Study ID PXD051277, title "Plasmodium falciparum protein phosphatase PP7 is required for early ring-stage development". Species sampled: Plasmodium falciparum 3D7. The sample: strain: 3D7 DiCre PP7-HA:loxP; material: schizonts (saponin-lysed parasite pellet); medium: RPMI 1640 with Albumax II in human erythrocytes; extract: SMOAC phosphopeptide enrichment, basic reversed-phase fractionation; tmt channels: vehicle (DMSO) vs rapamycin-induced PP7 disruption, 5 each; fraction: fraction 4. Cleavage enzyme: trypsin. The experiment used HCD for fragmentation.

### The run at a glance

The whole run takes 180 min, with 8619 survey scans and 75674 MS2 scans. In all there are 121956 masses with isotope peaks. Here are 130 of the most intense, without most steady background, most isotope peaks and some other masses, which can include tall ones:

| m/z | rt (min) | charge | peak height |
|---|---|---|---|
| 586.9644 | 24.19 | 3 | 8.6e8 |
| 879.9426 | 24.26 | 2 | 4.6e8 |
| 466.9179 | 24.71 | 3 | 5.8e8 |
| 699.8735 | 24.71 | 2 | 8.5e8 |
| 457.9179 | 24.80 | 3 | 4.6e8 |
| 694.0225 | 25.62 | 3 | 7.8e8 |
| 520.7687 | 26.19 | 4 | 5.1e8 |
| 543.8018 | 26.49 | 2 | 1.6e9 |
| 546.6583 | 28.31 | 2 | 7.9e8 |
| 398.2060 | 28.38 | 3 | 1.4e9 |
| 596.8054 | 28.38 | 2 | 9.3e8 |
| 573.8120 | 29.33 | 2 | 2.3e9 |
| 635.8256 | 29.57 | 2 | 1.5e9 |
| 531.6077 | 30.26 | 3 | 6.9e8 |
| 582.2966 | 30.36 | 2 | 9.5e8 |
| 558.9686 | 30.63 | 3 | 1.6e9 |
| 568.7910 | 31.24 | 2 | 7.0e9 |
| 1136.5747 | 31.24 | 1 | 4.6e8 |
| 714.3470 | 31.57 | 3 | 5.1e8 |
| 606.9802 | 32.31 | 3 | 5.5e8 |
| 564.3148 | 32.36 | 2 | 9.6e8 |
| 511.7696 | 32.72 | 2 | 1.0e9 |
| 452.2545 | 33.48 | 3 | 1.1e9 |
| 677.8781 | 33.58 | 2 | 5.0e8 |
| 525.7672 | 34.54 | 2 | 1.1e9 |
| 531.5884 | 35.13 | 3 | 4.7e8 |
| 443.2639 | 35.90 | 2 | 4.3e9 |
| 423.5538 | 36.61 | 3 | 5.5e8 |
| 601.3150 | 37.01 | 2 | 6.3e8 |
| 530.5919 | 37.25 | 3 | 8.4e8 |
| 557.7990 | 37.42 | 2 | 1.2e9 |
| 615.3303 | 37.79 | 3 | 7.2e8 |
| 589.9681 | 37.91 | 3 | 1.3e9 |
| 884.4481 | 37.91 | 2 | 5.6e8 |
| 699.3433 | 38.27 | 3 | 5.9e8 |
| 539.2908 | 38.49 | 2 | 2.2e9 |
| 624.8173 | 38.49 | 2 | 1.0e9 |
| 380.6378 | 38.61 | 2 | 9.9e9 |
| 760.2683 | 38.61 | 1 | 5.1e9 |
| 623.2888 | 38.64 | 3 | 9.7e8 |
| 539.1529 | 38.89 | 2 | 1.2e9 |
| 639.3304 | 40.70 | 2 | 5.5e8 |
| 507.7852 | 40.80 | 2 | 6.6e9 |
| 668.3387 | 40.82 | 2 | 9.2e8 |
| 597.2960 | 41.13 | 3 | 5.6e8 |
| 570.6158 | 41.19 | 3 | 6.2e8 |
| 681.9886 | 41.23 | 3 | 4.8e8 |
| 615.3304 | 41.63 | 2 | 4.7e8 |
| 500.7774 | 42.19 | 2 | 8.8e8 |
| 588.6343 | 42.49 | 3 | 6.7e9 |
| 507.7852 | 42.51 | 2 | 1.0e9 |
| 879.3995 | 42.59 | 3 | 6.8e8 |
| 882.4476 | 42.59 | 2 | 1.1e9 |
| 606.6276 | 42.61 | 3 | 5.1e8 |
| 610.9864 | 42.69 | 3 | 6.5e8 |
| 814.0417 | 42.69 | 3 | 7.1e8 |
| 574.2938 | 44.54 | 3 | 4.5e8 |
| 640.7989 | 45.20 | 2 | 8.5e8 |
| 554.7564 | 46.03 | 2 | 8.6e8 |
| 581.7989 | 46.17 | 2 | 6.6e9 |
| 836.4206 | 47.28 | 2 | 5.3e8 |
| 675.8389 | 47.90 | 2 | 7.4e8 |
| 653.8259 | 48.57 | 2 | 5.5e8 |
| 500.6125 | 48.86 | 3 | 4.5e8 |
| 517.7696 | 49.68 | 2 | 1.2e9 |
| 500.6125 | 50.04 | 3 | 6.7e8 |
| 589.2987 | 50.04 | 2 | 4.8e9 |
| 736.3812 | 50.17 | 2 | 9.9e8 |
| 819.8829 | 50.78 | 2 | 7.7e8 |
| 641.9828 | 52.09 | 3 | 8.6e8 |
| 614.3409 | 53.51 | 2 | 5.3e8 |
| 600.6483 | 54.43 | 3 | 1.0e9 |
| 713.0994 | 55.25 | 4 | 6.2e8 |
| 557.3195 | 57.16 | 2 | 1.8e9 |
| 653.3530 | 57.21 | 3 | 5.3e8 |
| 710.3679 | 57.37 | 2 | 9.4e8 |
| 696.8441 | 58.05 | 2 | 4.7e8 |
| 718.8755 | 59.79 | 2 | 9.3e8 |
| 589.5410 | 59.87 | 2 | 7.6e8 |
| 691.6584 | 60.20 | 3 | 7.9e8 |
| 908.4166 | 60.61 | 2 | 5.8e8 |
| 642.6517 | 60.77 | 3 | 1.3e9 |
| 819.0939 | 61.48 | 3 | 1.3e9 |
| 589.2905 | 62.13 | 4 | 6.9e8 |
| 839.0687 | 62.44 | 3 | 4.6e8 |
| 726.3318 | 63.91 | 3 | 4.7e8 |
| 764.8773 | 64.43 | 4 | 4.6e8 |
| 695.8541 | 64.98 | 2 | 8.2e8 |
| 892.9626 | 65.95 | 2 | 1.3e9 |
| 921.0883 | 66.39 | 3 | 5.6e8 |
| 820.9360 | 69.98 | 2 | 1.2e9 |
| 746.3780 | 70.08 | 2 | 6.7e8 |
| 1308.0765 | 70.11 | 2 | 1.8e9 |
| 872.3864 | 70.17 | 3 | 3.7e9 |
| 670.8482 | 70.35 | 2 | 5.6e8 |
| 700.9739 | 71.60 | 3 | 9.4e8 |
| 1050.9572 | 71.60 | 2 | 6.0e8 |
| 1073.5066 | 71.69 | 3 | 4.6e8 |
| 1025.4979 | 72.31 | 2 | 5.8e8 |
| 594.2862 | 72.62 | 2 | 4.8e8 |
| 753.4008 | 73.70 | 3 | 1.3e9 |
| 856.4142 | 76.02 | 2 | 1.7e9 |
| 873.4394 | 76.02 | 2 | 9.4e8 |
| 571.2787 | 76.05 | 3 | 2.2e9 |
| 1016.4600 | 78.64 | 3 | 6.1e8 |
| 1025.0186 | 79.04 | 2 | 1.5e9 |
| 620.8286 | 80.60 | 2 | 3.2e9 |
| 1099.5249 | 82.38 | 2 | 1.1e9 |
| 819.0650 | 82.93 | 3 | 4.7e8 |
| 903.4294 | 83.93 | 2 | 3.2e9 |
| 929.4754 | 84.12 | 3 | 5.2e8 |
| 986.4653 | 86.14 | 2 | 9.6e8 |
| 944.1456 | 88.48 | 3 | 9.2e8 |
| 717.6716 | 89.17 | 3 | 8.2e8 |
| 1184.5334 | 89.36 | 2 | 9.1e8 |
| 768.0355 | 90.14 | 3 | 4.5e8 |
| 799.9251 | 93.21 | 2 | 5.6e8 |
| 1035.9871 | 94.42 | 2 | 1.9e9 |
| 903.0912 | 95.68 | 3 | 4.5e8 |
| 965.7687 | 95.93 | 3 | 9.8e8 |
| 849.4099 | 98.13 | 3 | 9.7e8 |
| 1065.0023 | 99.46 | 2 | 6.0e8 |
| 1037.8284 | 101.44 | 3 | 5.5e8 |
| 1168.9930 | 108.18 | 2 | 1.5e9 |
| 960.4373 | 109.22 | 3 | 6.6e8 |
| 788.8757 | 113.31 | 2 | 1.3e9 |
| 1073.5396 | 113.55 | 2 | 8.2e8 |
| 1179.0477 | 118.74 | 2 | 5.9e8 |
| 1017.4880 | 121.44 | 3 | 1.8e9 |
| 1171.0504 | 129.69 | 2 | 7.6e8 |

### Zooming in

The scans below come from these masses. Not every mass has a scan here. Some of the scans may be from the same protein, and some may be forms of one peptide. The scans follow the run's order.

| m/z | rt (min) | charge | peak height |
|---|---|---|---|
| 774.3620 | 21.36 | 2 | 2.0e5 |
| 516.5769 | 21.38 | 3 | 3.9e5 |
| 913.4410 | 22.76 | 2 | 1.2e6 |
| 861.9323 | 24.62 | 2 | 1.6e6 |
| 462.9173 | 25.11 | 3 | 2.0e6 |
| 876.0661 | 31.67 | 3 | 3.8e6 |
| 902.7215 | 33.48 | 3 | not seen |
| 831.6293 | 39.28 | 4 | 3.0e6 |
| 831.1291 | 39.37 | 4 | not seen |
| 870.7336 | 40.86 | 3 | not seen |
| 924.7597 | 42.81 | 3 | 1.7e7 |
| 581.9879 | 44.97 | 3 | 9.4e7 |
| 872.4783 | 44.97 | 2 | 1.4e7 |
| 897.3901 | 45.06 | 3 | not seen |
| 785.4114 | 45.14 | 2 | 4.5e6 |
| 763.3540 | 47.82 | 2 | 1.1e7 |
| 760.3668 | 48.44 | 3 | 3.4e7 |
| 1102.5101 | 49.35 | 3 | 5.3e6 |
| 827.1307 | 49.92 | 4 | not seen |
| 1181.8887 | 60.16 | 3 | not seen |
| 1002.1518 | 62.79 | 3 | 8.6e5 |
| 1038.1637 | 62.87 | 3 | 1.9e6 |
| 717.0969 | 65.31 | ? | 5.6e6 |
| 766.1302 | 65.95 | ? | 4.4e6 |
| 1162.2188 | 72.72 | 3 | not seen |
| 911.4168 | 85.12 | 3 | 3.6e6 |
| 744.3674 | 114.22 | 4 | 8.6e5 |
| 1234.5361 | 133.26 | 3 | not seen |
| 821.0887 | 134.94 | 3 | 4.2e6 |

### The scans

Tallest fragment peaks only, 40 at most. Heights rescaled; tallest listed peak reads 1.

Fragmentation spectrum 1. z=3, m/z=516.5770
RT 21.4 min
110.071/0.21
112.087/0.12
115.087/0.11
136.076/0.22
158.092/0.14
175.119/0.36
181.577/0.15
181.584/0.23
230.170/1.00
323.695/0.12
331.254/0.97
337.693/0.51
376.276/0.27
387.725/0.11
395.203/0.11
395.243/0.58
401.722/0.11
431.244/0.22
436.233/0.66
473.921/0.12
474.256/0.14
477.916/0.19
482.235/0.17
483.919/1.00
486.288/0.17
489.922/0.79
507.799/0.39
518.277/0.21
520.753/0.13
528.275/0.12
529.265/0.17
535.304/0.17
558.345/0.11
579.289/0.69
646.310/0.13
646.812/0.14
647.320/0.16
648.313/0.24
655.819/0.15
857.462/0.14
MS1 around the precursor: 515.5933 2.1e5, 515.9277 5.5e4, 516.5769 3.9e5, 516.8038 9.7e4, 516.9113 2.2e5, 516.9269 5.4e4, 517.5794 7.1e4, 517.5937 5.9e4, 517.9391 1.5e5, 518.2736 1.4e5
Leading candidate: (tmt)-GSGSRQS(ph)PSYGR
ID confidence: 0.99
Protein: Hornerin (HRNR, Q86YZ3, Homo sapiens), a common contaminant
Fragment annotation:
* 112.087 = immonium R-NH3
* 136.076 = immonium Y
* 158.092 = y1-NH3
* 175.119 = y1
* 230.170 = whole tag
* 337.693 = b5 2+
* 395.203 = y3
* 401.722 = b6 2+
* 431.244 = b3
* 436.233 = b7-H3PO4 2+
* 482.235 = y4
* 483.919 = prec-H3PO4 3+
* 518.277 = b4
* 528.275 = b9-H3PO4 2+
* 579.289 = y5
* 648.313 = y6-H3PO4

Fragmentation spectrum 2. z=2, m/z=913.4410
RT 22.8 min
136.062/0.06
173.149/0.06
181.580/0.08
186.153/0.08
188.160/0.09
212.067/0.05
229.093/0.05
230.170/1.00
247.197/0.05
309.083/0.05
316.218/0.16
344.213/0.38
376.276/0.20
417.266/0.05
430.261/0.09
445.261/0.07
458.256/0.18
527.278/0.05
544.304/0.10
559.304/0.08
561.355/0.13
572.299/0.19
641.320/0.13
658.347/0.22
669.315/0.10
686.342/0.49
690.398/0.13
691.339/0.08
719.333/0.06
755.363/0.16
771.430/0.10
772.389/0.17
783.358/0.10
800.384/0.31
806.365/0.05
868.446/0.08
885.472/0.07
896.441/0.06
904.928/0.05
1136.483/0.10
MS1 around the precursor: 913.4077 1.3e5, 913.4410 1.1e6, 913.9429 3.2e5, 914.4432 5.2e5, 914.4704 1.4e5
Leading candidate: (tmt)-NTNC(cam)STNDEGQK(tmt)
ID confidence: 0.99
Protein: Alanine--tRNA ligase (PF3D7_1367700, Q8ID31)
Fragment annotation:
* 230.170 = whole tag
* 316.218 = a1
* 344.213 = b1
* 376.276 = y1
* 417.266 = a2
* 445.261 = b2
* 559.304 = b3
* 561.355 = y3
* 690.398 = y4
* 691.339 = a4
* 719.333 = b4
* 806.365 = b5
* 904.928 = prec-NH3 2+
* 1136.483 = b8

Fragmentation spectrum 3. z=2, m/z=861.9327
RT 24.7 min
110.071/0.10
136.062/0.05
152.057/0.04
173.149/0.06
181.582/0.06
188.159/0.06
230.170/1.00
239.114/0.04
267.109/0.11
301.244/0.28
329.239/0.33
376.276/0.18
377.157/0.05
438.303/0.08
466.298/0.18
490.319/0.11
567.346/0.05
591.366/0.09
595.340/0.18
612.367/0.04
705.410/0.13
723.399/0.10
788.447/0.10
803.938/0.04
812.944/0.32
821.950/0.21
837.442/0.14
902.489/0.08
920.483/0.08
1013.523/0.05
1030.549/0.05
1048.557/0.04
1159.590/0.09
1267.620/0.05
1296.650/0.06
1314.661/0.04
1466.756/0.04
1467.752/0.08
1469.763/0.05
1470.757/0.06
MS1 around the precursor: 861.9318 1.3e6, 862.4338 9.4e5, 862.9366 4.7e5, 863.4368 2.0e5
Leading candidate: (tmt)-VHEQNT(ph)NTNK(tmt)
ID confidence: 0.99
Protein: Merozoite surface protein MSA180 (PF3D7_1014100, Q8IJQ4)
Fragment annotation:
* 110.071 = immonium H
* 230.170 = whole tag
* 239.114 = int HE-CO
* 267.109 = int HE
* 301.244 = a1
* 329.239 = b1
* 376.276 = y1
* 438.303 = a2
* 466.298 = b2
* 490.319 = y2
* 567.346 = a3
* 591.366 = y3
* 595.340 = b3
* 705.410 = y4
* 723.399 = b4
* 788.447 = y5-H3PO4
* 812.944 = prec-H3PO4 2+
* 837.442 = b5
* 902.489 = y6-H3PO4
* 920.483 = b6-H3PO4
* 1030.549 = y7-H3PO4
* 1159.590 = y8-H3PO4
* 1296.650 = y9-H3PO4

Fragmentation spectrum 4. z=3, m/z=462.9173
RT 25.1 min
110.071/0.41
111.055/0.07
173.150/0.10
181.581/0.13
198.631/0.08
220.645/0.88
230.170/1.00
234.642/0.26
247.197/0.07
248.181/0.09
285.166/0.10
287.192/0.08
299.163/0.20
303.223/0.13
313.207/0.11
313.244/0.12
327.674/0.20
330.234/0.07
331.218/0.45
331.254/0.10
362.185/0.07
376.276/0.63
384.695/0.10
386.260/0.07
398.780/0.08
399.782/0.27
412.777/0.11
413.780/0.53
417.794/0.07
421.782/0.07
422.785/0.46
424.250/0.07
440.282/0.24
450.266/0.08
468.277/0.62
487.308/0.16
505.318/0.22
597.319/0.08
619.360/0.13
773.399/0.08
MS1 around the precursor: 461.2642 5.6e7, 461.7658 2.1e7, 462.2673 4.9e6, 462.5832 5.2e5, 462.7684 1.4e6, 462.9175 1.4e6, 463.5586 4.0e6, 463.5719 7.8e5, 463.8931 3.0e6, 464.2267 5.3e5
Leading candidate: (tmt)-THEGNNEK(tmt)
ID confidence: 0.99
Protein: Alanine--tRNA ligase (PF3D7_1367700, Q8ID31)
Fragment annotation:
* 110.071 = immonium H
* 230.170 = whole tag
* 234.642 = b2 2+
* 299.163 = b3 2+
* 303.223 = a1
* 327.674 = b4 2+
* 331.218 = b1
* 376.276 = y1
* 384.695 = b5 2+
* 440.282 = a2
* 450.266 = b2-H2O
* 468.277 = b2
* 487.308 = y2-H2O
* 505.318 = y2
* 597.319 = b3
* 619.360 = y3
* 773.399 = y5-NH3

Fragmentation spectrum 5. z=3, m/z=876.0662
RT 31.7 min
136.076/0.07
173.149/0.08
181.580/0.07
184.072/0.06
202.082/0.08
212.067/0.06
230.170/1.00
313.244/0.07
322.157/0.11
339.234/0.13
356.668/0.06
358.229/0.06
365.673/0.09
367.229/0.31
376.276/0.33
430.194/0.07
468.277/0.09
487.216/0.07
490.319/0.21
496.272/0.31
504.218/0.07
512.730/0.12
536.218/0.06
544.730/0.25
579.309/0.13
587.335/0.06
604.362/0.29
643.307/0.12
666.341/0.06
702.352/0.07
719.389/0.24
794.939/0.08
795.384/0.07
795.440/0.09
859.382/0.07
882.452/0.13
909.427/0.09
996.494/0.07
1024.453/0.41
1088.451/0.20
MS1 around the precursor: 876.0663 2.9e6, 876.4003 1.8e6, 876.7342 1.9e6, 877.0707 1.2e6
Leading candidate: (tmt)-HEM(ox)SENDINSNNNYDNNK(tmt)
ID confidence: 0.99
Protein: Alanine--tRNA ligase (PF3D7_1367700, Q8ID31)
Fragment annotation:
* 136.076 = immonium Y
* 184.072 = int NS-H2O
* 202.082 = int NS
* 230.170 = whole tag
* 322.157 = b3 2+
* 339.234 = a1
* 356.668 = b4-H2O 2+
* 365.673 = b4 2+
* 367.229 = b1
* 376.276 = y1
* 430.194 = b5 2+
* 468.277 = a2
* 487.216 = b6 2+
* 490.319 = y2
* 496.272 = b2
* 536.218 = b7-NH3 2+
* 544.730 = b7 2+
* 579.309 = b3-CH4SO
* 587.335 = y3-NH3
* 604.362 = y3
* 643.307 = b3
* 666.341 = b4-CH4SO
* 719.389 = y4
* 795.384 = b5-CH4SO
* 859.382 = b5
* 882.452 = y5
* 909.427 = b6-CH4SO
* 996.494 = y6
* 1024.453 = b7-CH4SO
* 1088.451 = b7

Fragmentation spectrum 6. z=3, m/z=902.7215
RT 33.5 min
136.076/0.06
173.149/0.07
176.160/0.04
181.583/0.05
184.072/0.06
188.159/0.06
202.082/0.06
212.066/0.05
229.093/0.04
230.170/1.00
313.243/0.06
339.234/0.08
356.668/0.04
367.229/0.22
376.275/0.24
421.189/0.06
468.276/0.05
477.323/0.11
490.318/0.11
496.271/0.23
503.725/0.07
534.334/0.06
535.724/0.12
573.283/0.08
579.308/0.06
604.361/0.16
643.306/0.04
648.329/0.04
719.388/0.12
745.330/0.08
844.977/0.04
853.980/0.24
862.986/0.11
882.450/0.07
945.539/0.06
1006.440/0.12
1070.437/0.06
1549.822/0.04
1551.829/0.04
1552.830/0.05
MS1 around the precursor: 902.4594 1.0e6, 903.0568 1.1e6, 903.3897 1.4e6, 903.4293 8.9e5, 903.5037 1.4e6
Against scan 5, the neutral mass is about 79.97 Da heavier. The peaks in common include scan 5's b1, b2, b3, y1, y2, y3, y4 and y5.
Leading candidate: (tmt)-HEM(ox)S(ph)ENDINSNNNYDNNK(tmt)
ID confidence: 0.99
Protein: Alanine--tRNA ligase (PF3D7_1367700, Q8ID31)
Fragment annotation:
* 136.076 = immonium Y
* 230.170 = whole tag
* 339.234 = a1
* 356.668 = b4-H3PO4 2+
* 367.229 = b1
* 376.275 = y1
* 421.189 = b5-H3PO4 2+
* 468.276 = a2
* 490.318 = y2
* 496.271 = b2
* 535.724 = b7-H3PO4 2+
* 579.308 = b3-CH4SO
* 604.361 = y3
* 643.306 = b3
* 719.388 = y4
* 882.450 = y5
* 1070.437 = b7-H3PO4

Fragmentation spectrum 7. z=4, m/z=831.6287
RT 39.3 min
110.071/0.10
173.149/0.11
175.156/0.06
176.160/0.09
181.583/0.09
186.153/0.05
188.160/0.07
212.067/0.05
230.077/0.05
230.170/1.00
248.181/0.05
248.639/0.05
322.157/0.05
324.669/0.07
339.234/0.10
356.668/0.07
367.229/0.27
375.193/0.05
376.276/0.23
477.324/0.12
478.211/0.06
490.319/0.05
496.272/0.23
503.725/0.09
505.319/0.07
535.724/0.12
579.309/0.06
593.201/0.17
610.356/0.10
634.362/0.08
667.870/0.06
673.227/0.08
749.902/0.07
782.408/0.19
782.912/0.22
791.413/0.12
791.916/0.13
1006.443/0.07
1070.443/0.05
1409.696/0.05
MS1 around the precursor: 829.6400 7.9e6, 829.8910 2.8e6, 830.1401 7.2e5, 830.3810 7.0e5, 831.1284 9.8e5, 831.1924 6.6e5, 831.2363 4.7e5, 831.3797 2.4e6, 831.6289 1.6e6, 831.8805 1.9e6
Leading candidate: (tmt)-HEM(ox)S(ph)ENDINSNNNYDNNK(tmt)EEK(tmt) via the M+2 peak
ID confidence: 0.80
Not ruled out: (tmt)-HEM(ox)S(ph)ENDIN(deam)SNNNYDNNK(tmt)EEK(tmt) via the M+1 peak [0.05]; other [0.15]
Protein: Alanine--tRNA ligase (PF3D7_1367700, Q8ID31)
Fragment annotation under the best match:
* 110.071 = immonium H
* 230.170 = whole tag
* 248.639 = b2 2+
* 322.157 = b3 2+
* 339.234 = a1
* 356.668 = b4-H3PO4 2+
* 367.229 = b1
* 376.276 = y1
* 478.211 = b6-H3PO4 2+
* 496.272 = b2
* 505.319 = y2
* 535.724 = b7-H3PO4 2+
* 579.309 = b3-CH4SO
* 610.356 = y6 2+
* 634.362 = y3
* 667.870 = y7 2+
* 1070.443 = b7-H3PO4

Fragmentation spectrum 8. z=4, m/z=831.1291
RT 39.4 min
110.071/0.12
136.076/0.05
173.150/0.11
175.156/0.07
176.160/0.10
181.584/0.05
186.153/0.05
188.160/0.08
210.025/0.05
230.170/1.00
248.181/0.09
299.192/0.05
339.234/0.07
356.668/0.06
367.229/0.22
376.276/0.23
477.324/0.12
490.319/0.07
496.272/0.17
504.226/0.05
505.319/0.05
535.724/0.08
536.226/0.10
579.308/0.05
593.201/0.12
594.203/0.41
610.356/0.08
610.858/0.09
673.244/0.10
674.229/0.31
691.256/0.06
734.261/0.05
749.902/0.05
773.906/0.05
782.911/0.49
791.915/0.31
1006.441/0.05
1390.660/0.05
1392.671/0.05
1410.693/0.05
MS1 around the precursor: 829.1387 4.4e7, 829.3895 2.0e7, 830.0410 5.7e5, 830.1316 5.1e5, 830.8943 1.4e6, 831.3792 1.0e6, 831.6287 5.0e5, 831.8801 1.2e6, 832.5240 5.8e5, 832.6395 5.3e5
Against scan 6, the neutral mass is about 615.34 Da heavier. Shared peaks include scan 6's b1, b2 and y1.
Leading candidate: (tmt)-HEM(ox)S(ph)ENDINSNNNYDNNK(tmt)EEK(tmt)
ID confidence: 0.90
Protein: Alanine--tRNA ligase (PF3D7_1367700, Q8ID31)
Fragment annotation:
* 110.071 = immonium H
* 136.076 = immonium Y
* 230.170 = whole tag
* 339.234 = a1
* 356.668 = b4-H3PO4 2+
* 367.229 = b1
* 376.276 = y1
* 496.272 = b2
* 505.319 = y2
* 535.724 = b7-H3PO4 2+
* 536.226 = b7-H3PO4 2+ isotope
* 579.308 = b3-CH4SO
* 610.356 = y6 2+
* 610.858 = y6 2+ isotope

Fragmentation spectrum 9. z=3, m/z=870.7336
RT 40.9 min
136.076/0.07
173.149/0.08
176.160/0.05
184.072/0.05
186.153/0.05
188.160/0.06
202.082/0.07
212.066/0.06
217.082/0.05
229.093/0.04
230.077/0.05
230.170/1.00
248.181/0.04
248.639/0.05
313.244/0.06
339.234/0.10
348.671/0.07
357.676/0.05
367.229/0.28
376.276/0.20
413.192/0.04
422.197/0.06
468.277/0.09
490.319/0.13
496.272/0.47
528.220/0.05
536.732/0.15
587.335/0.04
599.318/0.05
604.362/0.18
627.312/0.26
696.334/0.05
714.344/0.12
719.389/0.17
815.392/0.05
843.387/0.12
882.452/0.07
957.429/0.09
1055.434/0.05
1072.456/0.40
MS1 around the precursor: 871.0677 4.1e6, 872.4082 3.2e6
Against scan 5, this peptide measures about 16.00 Da lighter. The peaks in common include scan 5's b1, b2, y1, y2, y3, y4 and y5. Moved by the same mass, divided by the ion's charge: scan 5's b3 to 627.312, b4 2+ to 357.676, b5 to 843.387, b5 2+ to 422.197, b7 to 1072.456.
Leading candidate: (tmt)-HEMSENDINSNNNYDNNK(tmt)
ID confidence: 0.99
Protein: Alanine--tRNA ligase (PF3D7_1367700, Q8ID31)
Fragment annotation:
* 136.076 = immonium Y
* 184.072 = int NS-H2O
* 202.082 = int NS
* 217.082 = int SE
* 229.093 = int NN
* 230.077 = int ND
* 230.170 = whole tag
* 248.639 = b2 2+
* 339.234 = a1
* 348.671 = b4-H2O 2+
* 357.676 = b4 2+
* 367.229 = b1
* 376.276 = y1
* 413.192 = b5-H2O 2+
* 422.197 = b5 2+
* 468.277 = a2
* 490.319 = y2
* 496.272 = b2
* 528.220 = b7-NH3 2+
* 536.732 = b7 2+
* 587.335 = y3-NH3
* 599.318 = a3
* 604.362 = y3
* 627.312 = b3
* 696.334 = b4-H2O
* 714.344 = b4
* 719.389 = y4
* 815.392 = a5
* 843.387 = b5
* 882.452 = y5
* 957.429 = b6
* 1055.434 = b7-NH3
* 1072.456 = b7

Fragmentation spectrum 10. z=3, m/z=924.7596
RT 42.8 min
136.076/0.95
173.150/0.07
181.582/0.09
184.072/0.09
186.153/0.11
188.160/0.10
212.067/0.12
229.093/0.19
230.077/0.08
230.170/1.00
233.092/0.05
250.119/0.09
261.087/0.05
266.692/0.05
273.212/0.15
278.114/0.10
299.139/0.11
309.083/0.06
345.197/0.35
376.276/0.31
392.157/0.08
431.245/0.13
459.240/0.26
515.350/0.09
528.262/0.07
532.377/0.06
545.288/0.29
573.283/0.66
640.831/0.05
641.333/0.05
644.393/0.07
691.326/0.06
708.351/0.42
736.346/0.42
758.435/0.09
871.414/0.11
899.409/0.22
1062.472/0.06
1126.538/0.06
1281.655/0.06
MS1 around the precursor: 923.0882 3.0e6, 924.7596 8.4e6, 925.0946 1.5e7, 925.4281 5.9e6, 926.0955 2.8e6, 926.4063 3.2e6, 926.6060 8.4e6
Leading candidate: (tmt)-DNNYYYNNSDNNNYNERK(tmt)
ID confidence: 0.99
Protein: Merozoite surface protein MSA180 (PF3D7_1014100, Q8IJQ4)
Fragment annotation:
* 136.076 = immonium Y
* 229.093 = int NN
* 230.077 = int DN
* 230.170 = whole tag
* 250.119 = int NY-CO
* 266.692 = y2 2+
* 278.114 = int NY
* 345.197 = b1
* 376.276 = y1
* 392.157 = int NNY
* 431.245 = a2
* 459.240 = b2
* 515.350 = y2-NH3
* 532.377 = y2
* 545.288 = a3
* 573.283 = b3
* 640.831 = y8 2+
* 641.333 = y8 2+ isotope
* 644.393 = y3-NH3
* 708.351 = a4
* 736.346 = b4
* 758.435 = y4-NH3
* 871.414 = a5
* 899.409 = b5
* 1062.472 = b6

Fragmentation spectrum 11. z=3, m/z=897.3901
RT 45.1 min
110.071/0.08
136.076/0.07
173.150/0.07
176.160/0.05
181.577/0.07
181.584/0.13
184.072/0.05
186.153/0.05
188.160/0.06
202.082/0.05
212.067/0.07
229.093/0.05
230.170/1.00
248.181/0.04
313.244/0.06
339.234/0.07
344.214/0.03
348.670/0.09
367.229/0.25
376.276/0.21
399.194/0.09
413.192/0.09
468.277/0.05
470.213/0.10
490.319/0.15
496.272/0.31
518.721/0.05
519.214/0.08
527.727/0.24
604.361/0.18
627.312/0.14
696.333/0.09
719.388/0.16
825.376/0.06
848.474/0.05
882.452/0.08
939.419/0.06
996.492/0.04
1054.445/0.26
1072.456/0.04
Relative to scan 6, the neutral mass is about 15.99 Da lighter. The peaks in common include scan 6's b1, b2, y1, y2, y3, y4 and y5. Shifted by that mass: that scan's b3 to 627.312.
Leading candidate: (tmt)-HEMS(ph)ENDINSNNNYDNNK(tmt)
ID confidence: 0.99
Protein: Alanine--tRNA ligase (PF3D7_1367700, Q8ID31)
Fragment annotation:
* 110.071 = immonium H
* 136.076 = immonium Y
* 184.072 = int NS-H2O
* 202.082 = int NS
* 229.093 = int NN
* 230.170 = whole tag
* 339.234 = a1
* 348.670 = b4-H3PO4 2+
* 367.229 = b1
* 376.276 = y1
* 413.192 = b5-H3PO4 2+
* 468.277 = a2
* 470.213 = b6-H3PO4 2+
* 490.319 = y2
* 496.272 = b2
* 527.727 = b7-H3PO4 2+
* 604.361 = y3
* 627.312 = b3
* 696.333 = b4-H3PO4
* 719.388 = y4
* 825.376 = b5-H3PO4
* 882.452 = y5
* 939.419 = b6-H3PO4
* 996.492 = y6
* 1054.445 = b7-H3PO4

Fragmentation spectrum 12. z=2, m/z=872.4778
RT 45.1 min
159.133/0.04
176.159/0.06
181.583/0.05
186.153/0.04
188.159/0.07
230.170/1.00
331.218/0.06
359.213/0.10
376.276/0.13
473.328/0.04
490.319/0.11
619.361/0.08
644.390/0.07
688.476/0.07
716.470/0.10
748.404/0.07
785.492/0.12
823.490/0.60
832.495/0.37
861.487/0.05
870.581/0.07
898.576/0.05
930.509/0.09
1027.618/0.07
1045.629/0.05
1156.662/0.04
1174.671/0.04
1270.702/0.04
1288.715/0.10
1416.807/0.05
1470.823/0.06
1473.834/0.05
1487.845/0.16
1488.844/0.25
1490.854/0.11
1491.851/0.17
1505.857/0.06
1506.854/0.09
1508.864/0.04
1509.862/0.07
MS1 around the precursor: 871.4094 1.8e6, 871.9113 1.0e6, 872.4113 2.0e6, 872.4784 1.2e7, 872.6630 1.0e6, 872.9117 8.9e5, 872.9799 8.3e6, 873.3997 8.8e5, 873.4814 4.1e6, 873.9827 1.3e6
Leading candidate: (tmt)-EK(tmt)S(ph)IEENK(tmt)
ID confidence: 0.99
Protein: Alanine--tRNA ligase (PF3D7_1367700, Q8ID31)
Fragment annotation:
* 230.170 = whole tag
* 331.218 = a1
* 359.213 = b1
* 376.276 = y1
* 490.319 = y2
* 619.361 = y3
* 644.390 = y7-H3PO4 2+
* 688.476 = a2
* 716.470 = b2
* 748.404 = y4
* 785.492 = b3-H3PO4
* 823.490 = prec-H3PO4 2+
* 861.487 = y5
* 898.576 = b4-H3PO4
* 930.509 = y6-H3PO4
* 1027.618 = b5-H3PO4
* 1156.662 = b6-H3PO4
* 1270.702 = b7-H3PO4

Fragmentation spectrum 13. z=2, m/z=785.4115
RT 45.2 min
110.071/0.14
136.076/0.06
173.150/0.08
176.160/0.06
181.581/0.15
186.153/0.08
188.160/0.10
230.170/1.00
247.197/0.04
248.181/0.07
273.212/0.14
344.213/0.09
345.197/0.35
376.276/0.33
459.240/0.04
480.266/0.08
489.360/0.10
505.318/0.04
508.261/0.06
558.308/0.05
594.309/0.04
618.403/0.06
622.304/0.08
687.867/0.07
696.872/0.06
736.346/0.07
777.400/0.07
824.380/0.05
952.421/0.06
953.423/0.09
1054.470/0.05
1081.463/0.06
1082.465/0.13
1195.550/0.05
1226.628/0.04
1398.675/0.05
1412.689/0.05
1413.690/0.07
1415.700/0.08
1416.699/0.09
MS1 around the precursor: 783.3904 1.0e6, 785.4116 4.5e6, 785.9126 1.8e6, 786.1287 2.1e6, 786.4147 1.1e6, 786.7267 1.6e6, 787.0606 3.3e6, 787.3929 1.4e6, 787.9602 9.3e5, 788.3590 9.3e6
Leading candidate: (tmt)-DYNNSEELK(tmt)
ID confidence: 0.99
Protein: Merozoite surface protein MSA180 (PF3D7_1014100, Q8IJQ4)
Fragment annotation:
* 136.076 = immonium Y
* 230.170 = whole tag
* 345.197 = b1
* 376.276 = y1
* 480.266 = a2
* 489.360 = y2
* 508.261 = b2
* 594.309 = a3
* 618.403 = y3
* 622.304 = b3
* 736.346 = b4
* 952.421 = b6
* 1081.463 = b7

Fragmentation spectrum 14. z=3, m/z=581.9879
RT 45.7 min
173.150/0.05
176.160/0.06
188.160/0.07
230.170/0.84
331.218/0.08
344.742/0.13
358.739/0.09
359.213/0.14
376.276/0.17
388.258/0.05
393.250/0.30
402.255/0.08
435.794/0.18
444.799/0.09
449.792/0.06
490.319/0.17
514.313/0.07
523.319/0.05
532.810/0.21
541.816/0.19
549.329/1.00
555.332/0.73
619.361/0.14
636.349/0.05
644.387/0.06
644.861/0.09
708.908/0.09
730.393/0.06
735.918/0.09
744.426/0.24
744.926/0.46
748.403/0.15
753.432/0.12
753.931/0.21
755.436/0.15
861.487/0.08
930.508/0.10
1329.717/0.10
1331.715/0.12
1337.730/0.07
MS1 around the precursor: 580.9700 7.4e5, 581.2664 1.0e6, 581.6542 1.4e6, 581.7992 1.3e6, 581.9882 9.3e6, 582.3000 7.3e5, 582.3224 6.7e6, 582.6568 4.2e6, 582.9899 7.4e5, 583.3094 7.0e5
Same neutral mass as scan 12, at another charge. Recurring here: scan 12's b1, y1, y2, y3, y4 and y5.
Leading candidate: (tmt)-EK(tmt)S(ph)IEENK(tmt)
ID confidence: 0.99
Protein: Alanine--tRNA ligase (PF3D7_1367700, Q8ID31)
Fragment annotation:
* 230.170 = whole tag
* 331.218 = a1
* 358.739 = b2 2+
* 359.213 = b1
* 376.276 = y1
* 393.250 = b3-H3PO4 2+
* 449.792 = b4-H3PO4 2+
* 490.319 = y2
* 514.313 = b5-H3PO4 2+
* 549.329 = prec-H3PO4 3+
* 619.361 = y3
* 644.387 = y7-H3PO4 2+
* 730.393 = y4-H2O
* 748.403 = y4
* 861.487 = y5
* 930.508 = y6-H3PO4

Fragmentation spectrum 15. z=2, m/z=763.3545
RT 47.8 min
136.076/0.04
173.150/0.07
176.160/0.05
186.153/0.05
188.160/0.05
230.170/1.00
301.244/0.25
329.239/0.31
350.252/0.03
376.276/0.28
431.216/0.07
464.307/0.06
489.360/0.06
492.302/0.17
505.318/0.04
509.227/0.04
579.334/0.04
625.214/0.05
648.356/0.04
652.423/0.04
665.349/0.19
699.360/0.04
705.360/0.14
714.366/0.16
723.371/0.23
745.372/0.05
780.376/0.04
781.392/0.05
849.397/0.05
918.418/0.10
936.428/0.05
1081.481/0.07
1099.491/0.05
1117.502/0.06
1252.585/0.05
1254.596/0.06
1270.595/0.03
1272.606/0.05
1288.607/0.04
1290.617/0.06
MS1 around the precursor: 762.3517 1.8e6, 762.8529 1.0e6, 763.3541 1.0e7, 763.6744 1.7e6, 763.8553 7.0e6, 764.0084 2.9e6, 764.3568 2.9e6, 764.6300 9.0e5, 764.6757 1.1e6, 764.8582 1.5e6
Leading candidate: (tmt)-VYSS(ph)DC(cam)EK(tmt)
ID confidence: 0.99
Protein: AP2 domain transcription factor, putative (PF3D7_1139300, Q8IHX2)
Fragment annotation:
* 136.076 = immonium Y
* 230.170 = whole tag
* 301.244 = a1
* 329.239 = b1
* 376.276 = y1
* 464.307 = a2
* 492.302 = b2
* 505.318 = y2
* 579.334 = b3
* 648.356 = b4-H3PO4
* 665.349 = y3
* 714.366 = prec-H3PO4 2+
* 780.376 = y4
* 849.397 = y5-H3PO4
* 936.428 = y6-H3PO4
* 1099.491 = y7-H3PO4

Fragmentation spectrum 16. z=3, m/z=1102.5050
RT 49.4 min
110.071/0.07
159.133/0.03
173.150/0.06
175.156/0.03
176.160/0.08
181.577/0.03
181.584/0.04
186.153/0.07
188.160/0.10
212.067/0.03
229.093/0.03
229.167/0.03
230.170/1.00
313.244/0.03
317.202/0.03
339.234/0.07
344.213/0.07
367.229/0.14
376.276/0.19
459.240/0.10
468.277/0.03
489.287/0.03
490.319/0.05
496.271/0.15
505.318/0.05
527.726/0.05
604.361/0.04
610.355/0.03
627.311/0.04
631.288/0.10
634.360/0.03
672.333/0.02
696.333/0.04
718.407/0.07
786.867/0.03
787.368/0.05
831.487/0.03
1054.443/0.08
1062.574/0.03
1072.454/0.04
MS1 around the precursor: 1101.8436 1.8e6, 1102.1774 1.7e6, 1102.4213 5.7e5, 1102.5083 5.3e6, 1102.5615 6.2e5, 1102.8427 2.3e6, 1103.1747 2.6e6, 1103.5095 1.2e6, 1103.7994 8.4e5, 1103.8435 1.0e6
Compared with scan 8, this peptide measures about 15.99 Da lighter. Shared peaks include that scan's b1, b2, y1, y2 and y6 2+.
Leading candidate: (tmt)-HEMS(ph)ENDINSNNNYDNNK(tmt)EEK(tmt)
ID confidence: 0.75
Not ruled out: (tmt)-HEMSENDINSNNNY(ph)DNNK(tmt)EEK(tmt) [0.10]; (tmt)-HEMSENDINS(ph)NNNYDNNK(tmt)EEK(tmt) [0.05]
Protein: Alanine--tRNA ligase (PF3D7_1367700, Q8ID31)
Fragment annotation under the best match:
* 110.071 = immonium H
* 230.170 = whole tag
* 339.234 = a1
* 367.229 = b1
* 376.276 = y1
* 468.277 = a2
* 496.271 = b2
* 505.318 = y2
* 527.726 = b7-H3PO4 2+
* 610.355 = y6 2+
* 627.311 = b3
* 634.360 = y3
* 696.333 = b4-H3PO4
* 1054.443 = b7-H3PO4

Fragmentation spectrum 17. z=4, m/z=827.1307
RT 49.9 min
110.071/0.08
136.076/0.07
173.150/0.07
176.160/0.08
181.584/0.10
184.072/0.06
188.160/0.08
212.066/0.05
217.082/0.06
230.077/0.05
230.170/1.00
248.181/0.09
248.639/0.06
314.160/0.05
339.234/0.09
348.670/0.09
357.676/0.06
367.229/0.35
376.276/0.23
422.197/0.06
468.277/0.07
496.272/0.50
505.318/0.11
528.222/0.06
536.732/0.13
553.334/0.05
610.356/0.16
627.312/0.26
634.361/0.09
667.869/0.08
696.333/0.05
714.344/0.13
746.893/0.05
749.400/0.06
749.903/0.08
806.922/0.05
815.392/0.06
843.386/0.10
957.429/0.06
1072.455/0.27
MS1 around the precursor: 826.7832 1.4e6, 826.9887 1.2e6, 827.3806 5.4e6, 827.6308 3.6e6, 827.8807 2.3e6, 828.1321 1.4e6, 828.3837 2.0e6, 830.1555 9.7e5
Against scan 8, the neutral mass is about 15.99 Da lighter. The peaks in common include that scan's b1, b2, y1, y2 and y6 2+.
Leading candidate: (tmt)-HEMSENDINS(ph)NNNYDNNK(tmt)EEK(tmt)
ID confidence: 0.95
Protein: Alanine--tRNA ligase (PF3D7_1367700, Q8ID31)
Fragment annotation:
* 110.071 = immonium H
* 136.076 = immonium Y
* 217.082 = int SE
* 230.077 = int ND
* 230.170 = whole tag
* 248.639 = b2 2+
* 314.160 = b3 2+
* 339.234 = a1
* 348.670 = b4-H2O 2+
* 357.676 = b4 2+
* 367.229 = b1
* 376.276 = y1
* 422.197 = b5 2+
* 468.277 = a2
* 496.272 = b2
* 505.318 = y2
* 528.222 = b7-NH3 2+
* 536.732 = b7 2+
* 553.334 = y5 2+
* 610.356 = y6 2+
* 627.312 = b3
* 634.361 = y3
* 667.869 = y7 2+
* 696.333 = b4-H2O
* 714.344 = b4
* 749.400 = y8 2+
* 749.903 = y8 2+ isotope
* 815.392 = a5
* 843.386 = b5
* 957.429 = b6
* 1072.455 = b7

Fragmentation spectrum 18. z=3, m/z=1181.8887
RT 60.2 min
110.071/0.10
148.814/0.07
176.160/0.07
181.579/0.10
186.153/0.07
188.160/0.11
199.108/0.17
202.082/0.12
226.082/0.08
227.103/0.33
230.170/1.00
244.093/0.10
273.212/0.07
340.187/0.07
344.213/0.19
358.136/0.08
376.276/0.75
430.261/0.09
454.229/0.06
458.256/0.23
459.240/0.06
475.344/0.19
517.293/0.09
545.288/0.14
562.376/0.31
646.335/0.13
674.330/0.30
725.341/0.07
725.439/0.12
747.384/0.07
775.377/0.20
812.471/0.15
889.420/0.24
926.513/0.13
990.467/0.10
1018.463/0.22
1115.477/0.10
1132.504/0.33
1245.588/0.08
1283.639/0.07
Leading candidate: (tmt)-NNSETNENISESNSGNPELNNENSYSVK(tmt) via the M+1 peak
ID confidence: 0.95
Protein: Merozoite surface protein MSA180 (PF3D7_1014100, Q8IJQ4)
Fragment annotation:
* 199.108 = int PE-CO
* 202.082 = int NS
* 226.082 = int NE-H2O
* 227.103 = int PE
* 230.170 = whole tag
* 244.093 = int NE
* 340.187 = int PEL
* 344.213 = b1
* 358.136 = int NEN
* 376.276 = y1
* 430.261 = a2
* 454.229 = int NPEL
* 458.256 = b2
* 475.344 = y2
* 517.293 = a3
* 545.288 = b3
* 562.376 = y3
* 646.335 = a4
* 674.330 = b4
* 725.439 = y4
* 747.384 = a5
* 775.377 = b5
* 812.471 = y5
* 889.420 = b6
* 926.513 = y6
* 990.467 = a7
* 1018.463 = b7
* 1115.477 = b8-NH3
* 1132.504 = b8
* 1245.588 = b9
* 1283.639 = y9

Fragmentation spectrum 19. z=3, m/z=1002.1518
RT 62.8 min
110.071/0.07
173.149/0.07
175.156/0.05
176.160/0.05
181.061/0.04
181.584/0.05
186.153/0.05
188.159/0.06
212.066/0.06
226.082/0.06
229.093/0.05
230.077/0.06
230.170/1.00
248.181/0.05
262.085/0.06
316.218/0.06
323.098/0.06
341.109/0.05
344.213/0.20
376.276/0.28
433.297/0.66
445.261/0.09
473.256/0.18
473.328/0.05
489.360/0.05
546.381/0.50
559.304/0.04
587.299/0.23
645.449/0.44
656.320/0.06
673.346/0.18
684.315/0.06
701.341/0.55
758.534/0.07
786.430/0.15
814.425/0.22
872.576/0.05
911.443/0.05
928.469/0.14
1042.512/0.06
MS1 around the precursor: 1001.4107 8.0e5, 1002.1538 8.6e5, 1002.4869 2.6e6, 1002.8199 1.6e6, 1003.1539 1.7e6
Leading candidate: (tmt)-NENNINNNEDNQNDNM(ox)NIVLGK(tmt)
ID confidence: 0.99
Protein: Merozoite surface protein MSA180 (PF3D7_1014100, Q8IJQ4)
Fragment annotation:
* 229.093 = int NN
* 230.077 = int DN
* 230.170 = whole tag
* 262.085 = int NM(ox)
* 316.218 = a1
* 344.213 = b1
* 376.276 = y1
* 433.297 = y2
* 445.261 = a2
* 473.256 = b2
* 546.381 = y3
* 559.304 = a3
* 587.299 = b3
* 645.449 = y4
* 673.346 = y10-NH3 2+
* 684.315 = b4-NH3
* 701.341 = b4
* 758.534 = y5
* 786.430 = a5
* 814.425 = b5
* 872.576 = y6
* 911.443 = b6-NH3
* 928.469 = b6
* 1042.512 = b7

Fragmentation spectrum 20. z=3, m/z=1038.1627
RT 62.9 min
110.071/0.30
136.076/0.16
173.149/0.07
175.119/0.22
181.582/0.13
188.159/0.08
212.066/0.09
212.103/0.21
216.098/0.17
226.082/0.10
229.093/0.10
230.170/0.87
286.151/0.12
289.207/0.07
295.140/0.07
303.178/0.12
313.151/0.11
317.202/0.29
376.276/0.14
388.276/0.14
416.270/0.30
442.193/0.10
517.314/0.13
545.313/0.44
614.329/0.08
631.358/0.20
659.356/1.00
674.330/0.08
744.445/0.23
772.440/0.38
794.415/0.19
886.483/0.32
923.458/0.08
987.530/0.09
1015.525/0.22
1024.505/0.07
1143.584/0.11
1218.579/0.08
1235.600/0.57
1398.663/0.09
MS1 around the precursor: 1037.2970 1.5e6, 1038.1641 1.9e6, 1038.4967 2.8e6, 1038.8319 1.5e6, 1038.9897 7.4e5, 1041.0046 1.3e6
Leading candidate: (tmt)-SVENINEQTNNNQYPNTEYNTIQR
ID confidence: 0.99
Protein: Merozoite surface protein MSA180 (PF3D7_1014100, Q8IJQ4)
Fragment annotation:
* 136.076 = immonium Y
* 175.119 = y1
* 212.103 = int PN
* 216.098 = int TN
* 229.093 = int NN
* 230.170 = whole tag
* 286.151 = y2-NH3
* 289.207 = a1
* 295.140 = int PNT-H2O
* 303.178 = y2
* 313.151 = int PNT
* 317.202 = b1
* 388.276 = a2
* 416.270 = b2
* 442.193 = int PNTE
* 517.314 = y4
* 545.313 = b3
* 614.329 = y5-NH3
* 631.358 = y5
* 659.356 = b4
* 744.445 = a5
* 772.440 = b5
* 794.415 = y6
* 886.483 = b6
* 923.458 = y7
* 987.530 = a7
* 1015.525 = b7
* 1024.505 = y8
* 1143.584 = b8
* 1218.579 = y10-NH3
* 1235.600 = y10
* 1398.663 = y11

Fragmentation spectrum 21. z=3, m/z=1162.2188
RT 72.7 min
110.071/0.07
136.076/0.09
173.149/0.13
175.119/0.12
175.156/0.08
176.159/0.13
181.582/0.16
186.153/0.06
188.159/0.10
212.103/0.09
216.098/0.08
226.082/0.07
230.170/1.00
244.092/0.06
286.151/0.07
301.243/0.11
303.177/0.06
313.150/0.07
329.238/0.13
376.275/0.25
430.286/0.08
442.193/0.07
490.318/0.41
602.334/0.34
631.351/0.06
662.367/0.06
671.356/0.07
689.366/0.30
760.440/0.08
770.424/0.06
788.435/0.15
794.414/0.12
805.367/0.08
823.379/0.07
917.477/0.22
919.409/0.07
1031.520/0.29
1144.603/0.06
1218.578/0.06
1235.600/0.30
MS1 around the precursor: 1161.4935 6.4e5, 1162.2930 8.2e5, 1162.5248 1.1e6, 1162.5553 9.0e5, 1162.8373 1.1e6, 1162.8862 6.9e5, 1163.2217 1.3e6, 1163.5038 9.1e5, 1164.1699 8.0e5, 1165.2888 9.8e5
Compared with scan 20, the neutral mass is about 372.17 Da heavier. Recurring here: scan 20's y1, y2, y5, y6 and y10. Shifted by that mass: scan 20's b1 to 689.366 (b5 here), b2 to 788.435 (b6 here), b3 to 917.477 (b7 here), b4 to 1031.520 (b8 here), b5 to 1144.603 (b9 here).
Leading candidate: (tmt)-VTGDSVENINEQTNNNQYPNTEYNTIQR
ID confidence: 0.90
Protein: Merozoite surface protein MSA180 (PF3D7_1014100, Q8IJQ4)
Fragment annotation:
* 136.076 = immonium Y
* 175.119 = y1
* 212.103 = int PN
* 216.098 = int TN
* 226.082 = int EN-H2O
* 230.170 = whole tag
* 244.092 = int EN
* 286.151 = y2-NH3
* 301.243 = a1
* 303.177 = y2
* 313.150 = int PNT
* 329.238 = b1
* 430.286 = b2
* 442.193 = int PNTE
* 602.334 = b4
* 631.351 = y5
* 671.356 = b5-H2O
* 689.366 = b5
* 760.440 = a6
* 770.424 = b6-H2O
* 788.435 = b6
* 794.414 = y6
* 917.477 = b7
* 1031.520 = b8
* 1144.603 = b9
* 1218.578 = y10-NH3
* 1235.600 = y10

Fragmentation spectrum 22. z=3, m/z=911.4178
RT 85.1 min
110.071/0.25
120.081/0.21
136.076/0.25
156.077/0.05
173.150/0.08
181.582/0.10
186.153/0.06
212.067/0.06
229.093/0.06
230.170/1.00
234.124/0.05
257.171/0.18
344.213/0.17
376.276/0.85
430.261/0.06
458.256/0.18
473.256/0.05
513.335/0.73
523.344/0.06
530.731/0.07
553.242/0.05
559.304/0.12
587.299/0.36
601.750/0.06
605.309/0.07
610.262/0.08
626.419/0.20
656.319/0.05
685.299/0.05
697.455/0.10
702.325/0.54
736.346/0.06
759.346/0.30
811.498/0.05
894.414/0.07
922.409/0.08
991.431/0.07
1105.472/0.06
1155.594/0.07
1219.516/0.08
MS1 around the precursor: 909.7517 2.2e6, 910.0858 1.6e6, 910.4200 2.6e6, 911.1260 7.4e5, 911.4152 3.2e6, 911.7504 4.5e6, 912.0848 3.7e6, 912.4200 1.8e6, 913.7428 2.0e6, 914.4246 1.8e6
Leading candidate: unidentified

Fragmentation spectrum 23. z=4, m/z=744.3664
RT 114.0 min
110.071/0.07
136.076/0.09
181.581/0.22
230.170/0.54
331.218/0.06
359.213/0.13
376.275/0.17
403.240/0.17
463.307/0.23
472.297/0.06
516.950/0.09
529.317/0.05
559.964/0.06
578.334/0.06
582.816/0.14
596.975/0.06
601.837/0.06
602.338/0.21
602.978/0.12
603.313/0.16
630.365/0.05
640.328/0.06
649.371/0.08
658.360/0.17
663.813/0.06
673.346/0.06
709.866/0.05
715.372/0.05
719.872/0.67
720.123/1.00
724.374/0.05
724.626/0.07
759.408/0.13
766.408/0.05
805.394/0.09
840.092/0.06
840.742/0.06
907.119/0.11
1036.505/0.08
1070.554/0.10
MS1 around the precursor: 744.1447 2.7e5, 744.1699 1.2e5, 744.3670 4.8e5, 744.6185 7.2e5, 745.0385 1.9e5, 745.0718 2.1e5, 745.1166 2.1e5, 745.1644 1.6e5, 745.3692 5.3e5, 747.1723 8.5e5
Leading candidate: (tmt)-ELGETLT(ph)DEELRDMIDRADSK(tmt)
ID confidence: 0.95
Protein: Centrin-2 (PF3D7_1446600, Q8IL07)
Fragment annotation:
* 230.170 = whole tag
* 331.218 = a1
* 359.213 = b1
* 376.275 = y1
* 403.240 = y5 2+
* 463.307 = y2
* 472.297 = b2
* 516.950 = y11 3+
* 529.317 = b3
* 559.964 = y12 3+
* 578.334 = y3
* 582.816 = y8 2+
* 602.978 = y13 3+
* 603.313 = y13 3+ isotope
* 630.365 = a4
* 640.328 = y9 2+
* 649.371 = y4
* 658.360 = b4
* 709.866 = y10-NH3 2+
* 719.872 = prec-H3PO4 4+
* 720.123 = prec-H3PO4 4+ isotope
* 759.408 = b5
* 766.408 = y11-NH3 2+
* 1036.505 = b16-H3PO4 2+
* 1070.554 = b8-H3PO4

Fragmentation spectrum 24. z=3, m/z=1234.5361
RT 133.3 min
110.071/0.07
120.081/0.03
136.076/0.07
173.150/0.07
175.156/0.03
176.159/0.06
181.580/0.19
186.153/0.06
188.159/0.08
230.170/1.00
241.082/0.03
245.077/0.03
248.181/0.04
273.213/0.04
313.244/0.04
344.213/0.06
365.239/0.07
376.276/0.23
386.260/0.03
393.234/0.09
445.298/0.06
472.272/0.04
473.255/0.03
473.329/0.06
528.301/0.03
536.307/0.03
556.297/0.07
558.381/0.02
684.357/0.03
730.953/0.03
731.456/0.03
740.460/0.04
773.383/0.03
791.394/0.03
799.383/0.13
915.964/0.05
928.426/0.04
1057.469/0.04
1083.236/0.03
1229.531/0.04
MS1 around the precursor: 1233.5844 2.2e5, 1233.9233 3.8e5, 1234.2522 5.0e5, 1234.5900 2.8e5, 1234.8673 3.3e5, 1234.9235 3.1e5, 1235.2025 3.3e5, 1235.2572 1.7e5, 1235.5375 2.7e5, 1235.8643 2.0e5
Leading candidate: no confident match

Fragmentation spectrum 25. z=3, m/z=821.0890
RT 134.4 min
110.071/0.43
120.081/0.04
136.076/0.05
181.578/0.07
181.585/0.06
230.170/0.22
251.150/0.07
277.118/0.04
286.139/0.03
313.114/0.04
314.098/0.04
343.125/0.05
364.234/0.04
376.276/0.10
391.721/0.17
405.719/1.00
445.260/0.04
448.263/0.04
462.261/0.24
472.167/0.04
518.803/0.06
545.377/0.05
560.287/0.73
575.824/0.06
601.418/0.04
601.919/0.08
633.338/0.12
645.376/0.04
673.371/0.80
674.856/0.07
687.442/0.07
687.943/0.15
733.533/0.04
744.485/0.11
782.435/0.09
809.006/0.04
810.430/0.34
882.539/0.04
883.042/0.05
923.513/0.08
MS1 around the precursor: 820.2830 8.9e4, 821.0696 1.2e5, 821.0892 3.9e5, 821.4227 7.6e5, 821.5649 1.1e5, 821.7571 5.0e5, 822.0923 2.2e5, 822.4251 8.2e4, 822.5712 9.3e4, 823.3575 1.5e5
Leading candidate: (tmt)-S(ph)S(ph)SVDS(ph)K(tmt)PEIK(tmt)K(tmt)
ID confidence: 0.10
Not ruled out: (tmt)-S(ph)SS(ph)VDS(ph)K(tmt)PEIK(tmt)K(tmt) [0.10]; (tmt)-SS(ph)S(ph)VDS(ph)K(tmt)PEIK(tmt)K(tmt) [0.05]; (tmt)-S(ph)S(ph)S(ph)VDSK(tmt)PEIK(tmt)K(tmt) [0.05]; other [0.70]
Protein: RNA-binding protein, putative (PF3D7_0414500, Q8I1U3), if the peptide is right
Fragment annotation under the best match:
* 230.170 = whole tag
* 376.276 = y1
* 733.533 = y2

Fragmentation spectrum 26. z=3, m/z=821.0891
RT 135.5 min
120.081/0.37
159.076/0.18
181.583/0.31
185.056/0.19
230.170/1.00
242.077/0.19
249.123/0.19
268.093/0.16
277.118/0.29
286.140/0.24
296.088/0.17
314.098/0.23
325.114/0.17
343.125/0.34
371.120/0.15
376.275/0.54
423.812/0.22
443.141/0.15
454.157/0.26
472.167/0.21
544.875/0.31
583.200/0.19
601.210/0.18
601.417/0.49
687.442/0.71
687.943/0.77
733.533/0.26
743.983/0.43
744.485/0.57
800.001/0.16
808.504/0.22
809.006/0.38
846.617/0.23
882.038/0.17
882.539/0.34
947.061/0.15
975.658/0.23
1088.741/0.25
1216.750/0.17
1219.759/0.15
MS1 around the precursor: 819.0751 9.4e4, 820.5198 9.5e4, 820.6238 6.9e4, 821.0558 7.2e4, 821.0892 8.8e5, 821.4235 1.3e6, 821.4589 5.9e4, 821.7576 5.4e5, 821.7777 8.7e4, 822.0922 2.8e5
Leading candidate: (tmt)-S(ph)S(ph)SVDS(ph)K(tmt)PEIK(tmt)K(tmt)
ID confidence: 0.15
Not ruled out: (tmt)-S(ph)S(ph)S(ph)VDSK(tmt)PEIK(tmt)K(tmt) [0.15]; (tmt)-S(ph)SS(ph)VDS(ph)K(tmt)PEIK(tmt)K(tmt) [0.10]; (tmt)-SS(ph)S(ph)VDS(ph)K(tmt)PEIK(tmt)K(tmt) [0.10]; other [0.50]
Protein: RNA-binding protein, putative (PF3D7_0414500, Q8I1U3), if the peptide is right
Fragment annotation under the best match:
* 230.170 = whole tag
* 376.275 = y1
* 423.812 = y3 2+
* 733.533 = y2
* 846.617 = y3
* 975.658 = y4

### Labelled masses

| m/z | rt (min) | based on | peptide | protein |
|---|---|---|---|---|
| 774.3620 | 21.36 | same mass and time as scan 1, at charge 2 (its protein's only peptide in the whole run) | (tmt)-GSGSRQS(ph)PSYGR | HRNR of Homo sapiens, a contaminant (rests on one peptide) |
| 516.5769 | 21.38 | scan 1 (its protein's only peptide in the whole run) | (tmt)-GSGSRQS(ph)PSYGR | HRNR of Homo sapiens, a contaminant (rests on one peptide) |
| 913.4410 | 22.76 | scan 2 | (tmt)-NTNC(cam)STNDEGQK(tmt) | Alanine--tRNA ligase (Q8ID31) |
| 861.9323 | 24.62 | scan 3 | (tmt)-VHEQNT(ph)NTNK(tmt) | Merozoite surface protein MSA180 (Q8IJQ4) |
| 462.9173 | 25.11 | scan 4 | (tmt)-THEGNNEK(tmt) | Alanine--tRNA ligase (Q8ID31) |
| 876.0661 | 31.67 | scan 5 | (tmt)-HEM(ox)SENDINSNNNYDNNK(tmt) | Alanine--tRNA ligase (Q8ID31) |
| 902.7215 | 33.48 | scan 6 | (tmt)-HEM(ox)S(ph)ENDINSNNNYDNNK(tmt) | Alanine--tRNA ligase (Q8ID31) |
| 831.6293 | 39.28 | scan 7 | (tmt)-HEM(ox)S(ph)ENDINSNNNYDNNK(tmt)EEK(tmt) via the M+2 peak (uncertain) | Alanine--tRNA ligase (Q8ID31) |
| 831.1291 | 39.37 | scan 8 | (tmt)-HEM(ox)S(ph)ENDINSNNNYDNNK(tmt)EEK(tmt) | Alanine--tRNA ligase (Q8ID31) |
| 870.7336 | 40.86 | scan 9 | (tmt)-HEMSENDINSNNNYDNNK(tmt) | Alanine--tRNA ligase (Q8ID31) |
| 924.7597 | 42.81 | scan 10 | (tmt)-DNNYYYNNSDNNNYNERK(tmt) | Merozoite surface protein MSA180 (Q8IJQ4) |
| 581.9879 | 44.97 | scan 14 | (tmt)-EK(tmt)S(ph)IEENK(tmt) | Alanine--tRNA ligase (Q8ID31) |
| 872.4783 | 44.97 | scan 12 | (tmt)-EK(tmt)S(ph)IEENK(tmt) | Alanine--tRNA ligase (Q8ID31) |
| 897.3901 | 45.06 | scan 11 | (tmt)-HEMS(ph)ENDINSNNNYDNNK(tmt) | Alanine--tRNA ligase (Q8ID31) |
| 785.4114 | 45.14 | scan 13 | (tmt)-DYNNSEELK(tmt) | Merozoite surface protein MSA180 (Q8IJQ4) |
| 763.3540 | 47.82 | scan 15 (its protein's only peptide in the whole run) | (tmt)-VYSS(ph)DC(cam)EK(tmt) | AP2 domain transcription factor, putative (Q8IHX2) (rests on one peptide) |
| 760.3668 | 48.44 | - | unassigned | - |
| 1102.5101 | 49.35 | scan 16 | (tmt)-HEMS(ph)ENDINSNNNYDNNK(tmt)EEK(tmt) (site uncertain) | Alanine--tRNA ligase (Q8ID31) |
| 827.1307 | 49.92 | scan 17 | (tmt)-HEMSENDINS(ph)NNNYDNNK(tmt)EEK(tmt) | Alanine--tRNA ligase (Q8ID31) |
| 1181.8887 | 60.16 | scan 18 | (tmt)-NNSETNENISESNSGNPELNNENSYSVK(tmt) via the M+1 peak | Merozoite surface protein MSA180 (Q8IJQ4) |
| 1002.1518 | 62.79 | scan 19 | (tmt)-NENNINNNEDNQNDNM(ox)NIVLGK(tmt) | Merozoite surface protein MSA180 (Q8IJQ4) |
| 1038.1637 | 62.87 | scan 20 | (tmt)-SVENINEQTNNNQYPNTEYNTIQR | Merozoite surface protein MSA180 (Q8IJQ4) |
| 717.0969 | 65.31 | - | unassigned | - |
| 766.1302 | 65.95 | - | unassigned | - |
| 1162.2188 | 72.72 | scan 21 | (tmt)-VTGDSVENINEQTNNNQYPNTEYNTIQR | Merozoite surface protein MSA180 (Q8IJQ4) |
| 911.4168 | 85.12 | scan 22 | unassigned | - |
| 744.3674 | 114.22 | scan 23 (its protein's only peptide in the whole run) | (tmt)-ELGETLT(ph)DEELRDMIDRADSK(tmt) | Centrin-2 (Q8IL07) (rests on one peptide) |
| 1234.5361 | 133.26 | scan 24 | unassigned | - |
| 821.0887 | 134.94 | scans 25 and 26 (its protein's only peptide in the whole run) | (tmt)-S(ph)S(ph)SVDS(ph)K(tmt)PEIK(tmt)K(tmt) (only a guess) | RNA-binding protein, putative (Q8I1U3), if the peptide is right (rests on one peptide) |

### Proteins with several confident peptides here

- Scans 2, 4, 5, 6, 7, 8, 9, 11, 12, 14, 16 and 17: 5 peptides of Alanine--tRNA ligase (PF3D7_1367700, Q8ID31). These scans cover residues 375-386, 925-932 and 1037-1065 of its 1408 residues.
- Scans 3, 10, 13, 18, 19, 20 and 21: 7 peptides of Merozoite surface protein MSA180 (PF3D7_1014100, Q8IJQ4). These scans cover residues 51-59, 162-171, 321-348, 390-411, 883-900 and 1075-1102 of its 1455 residues.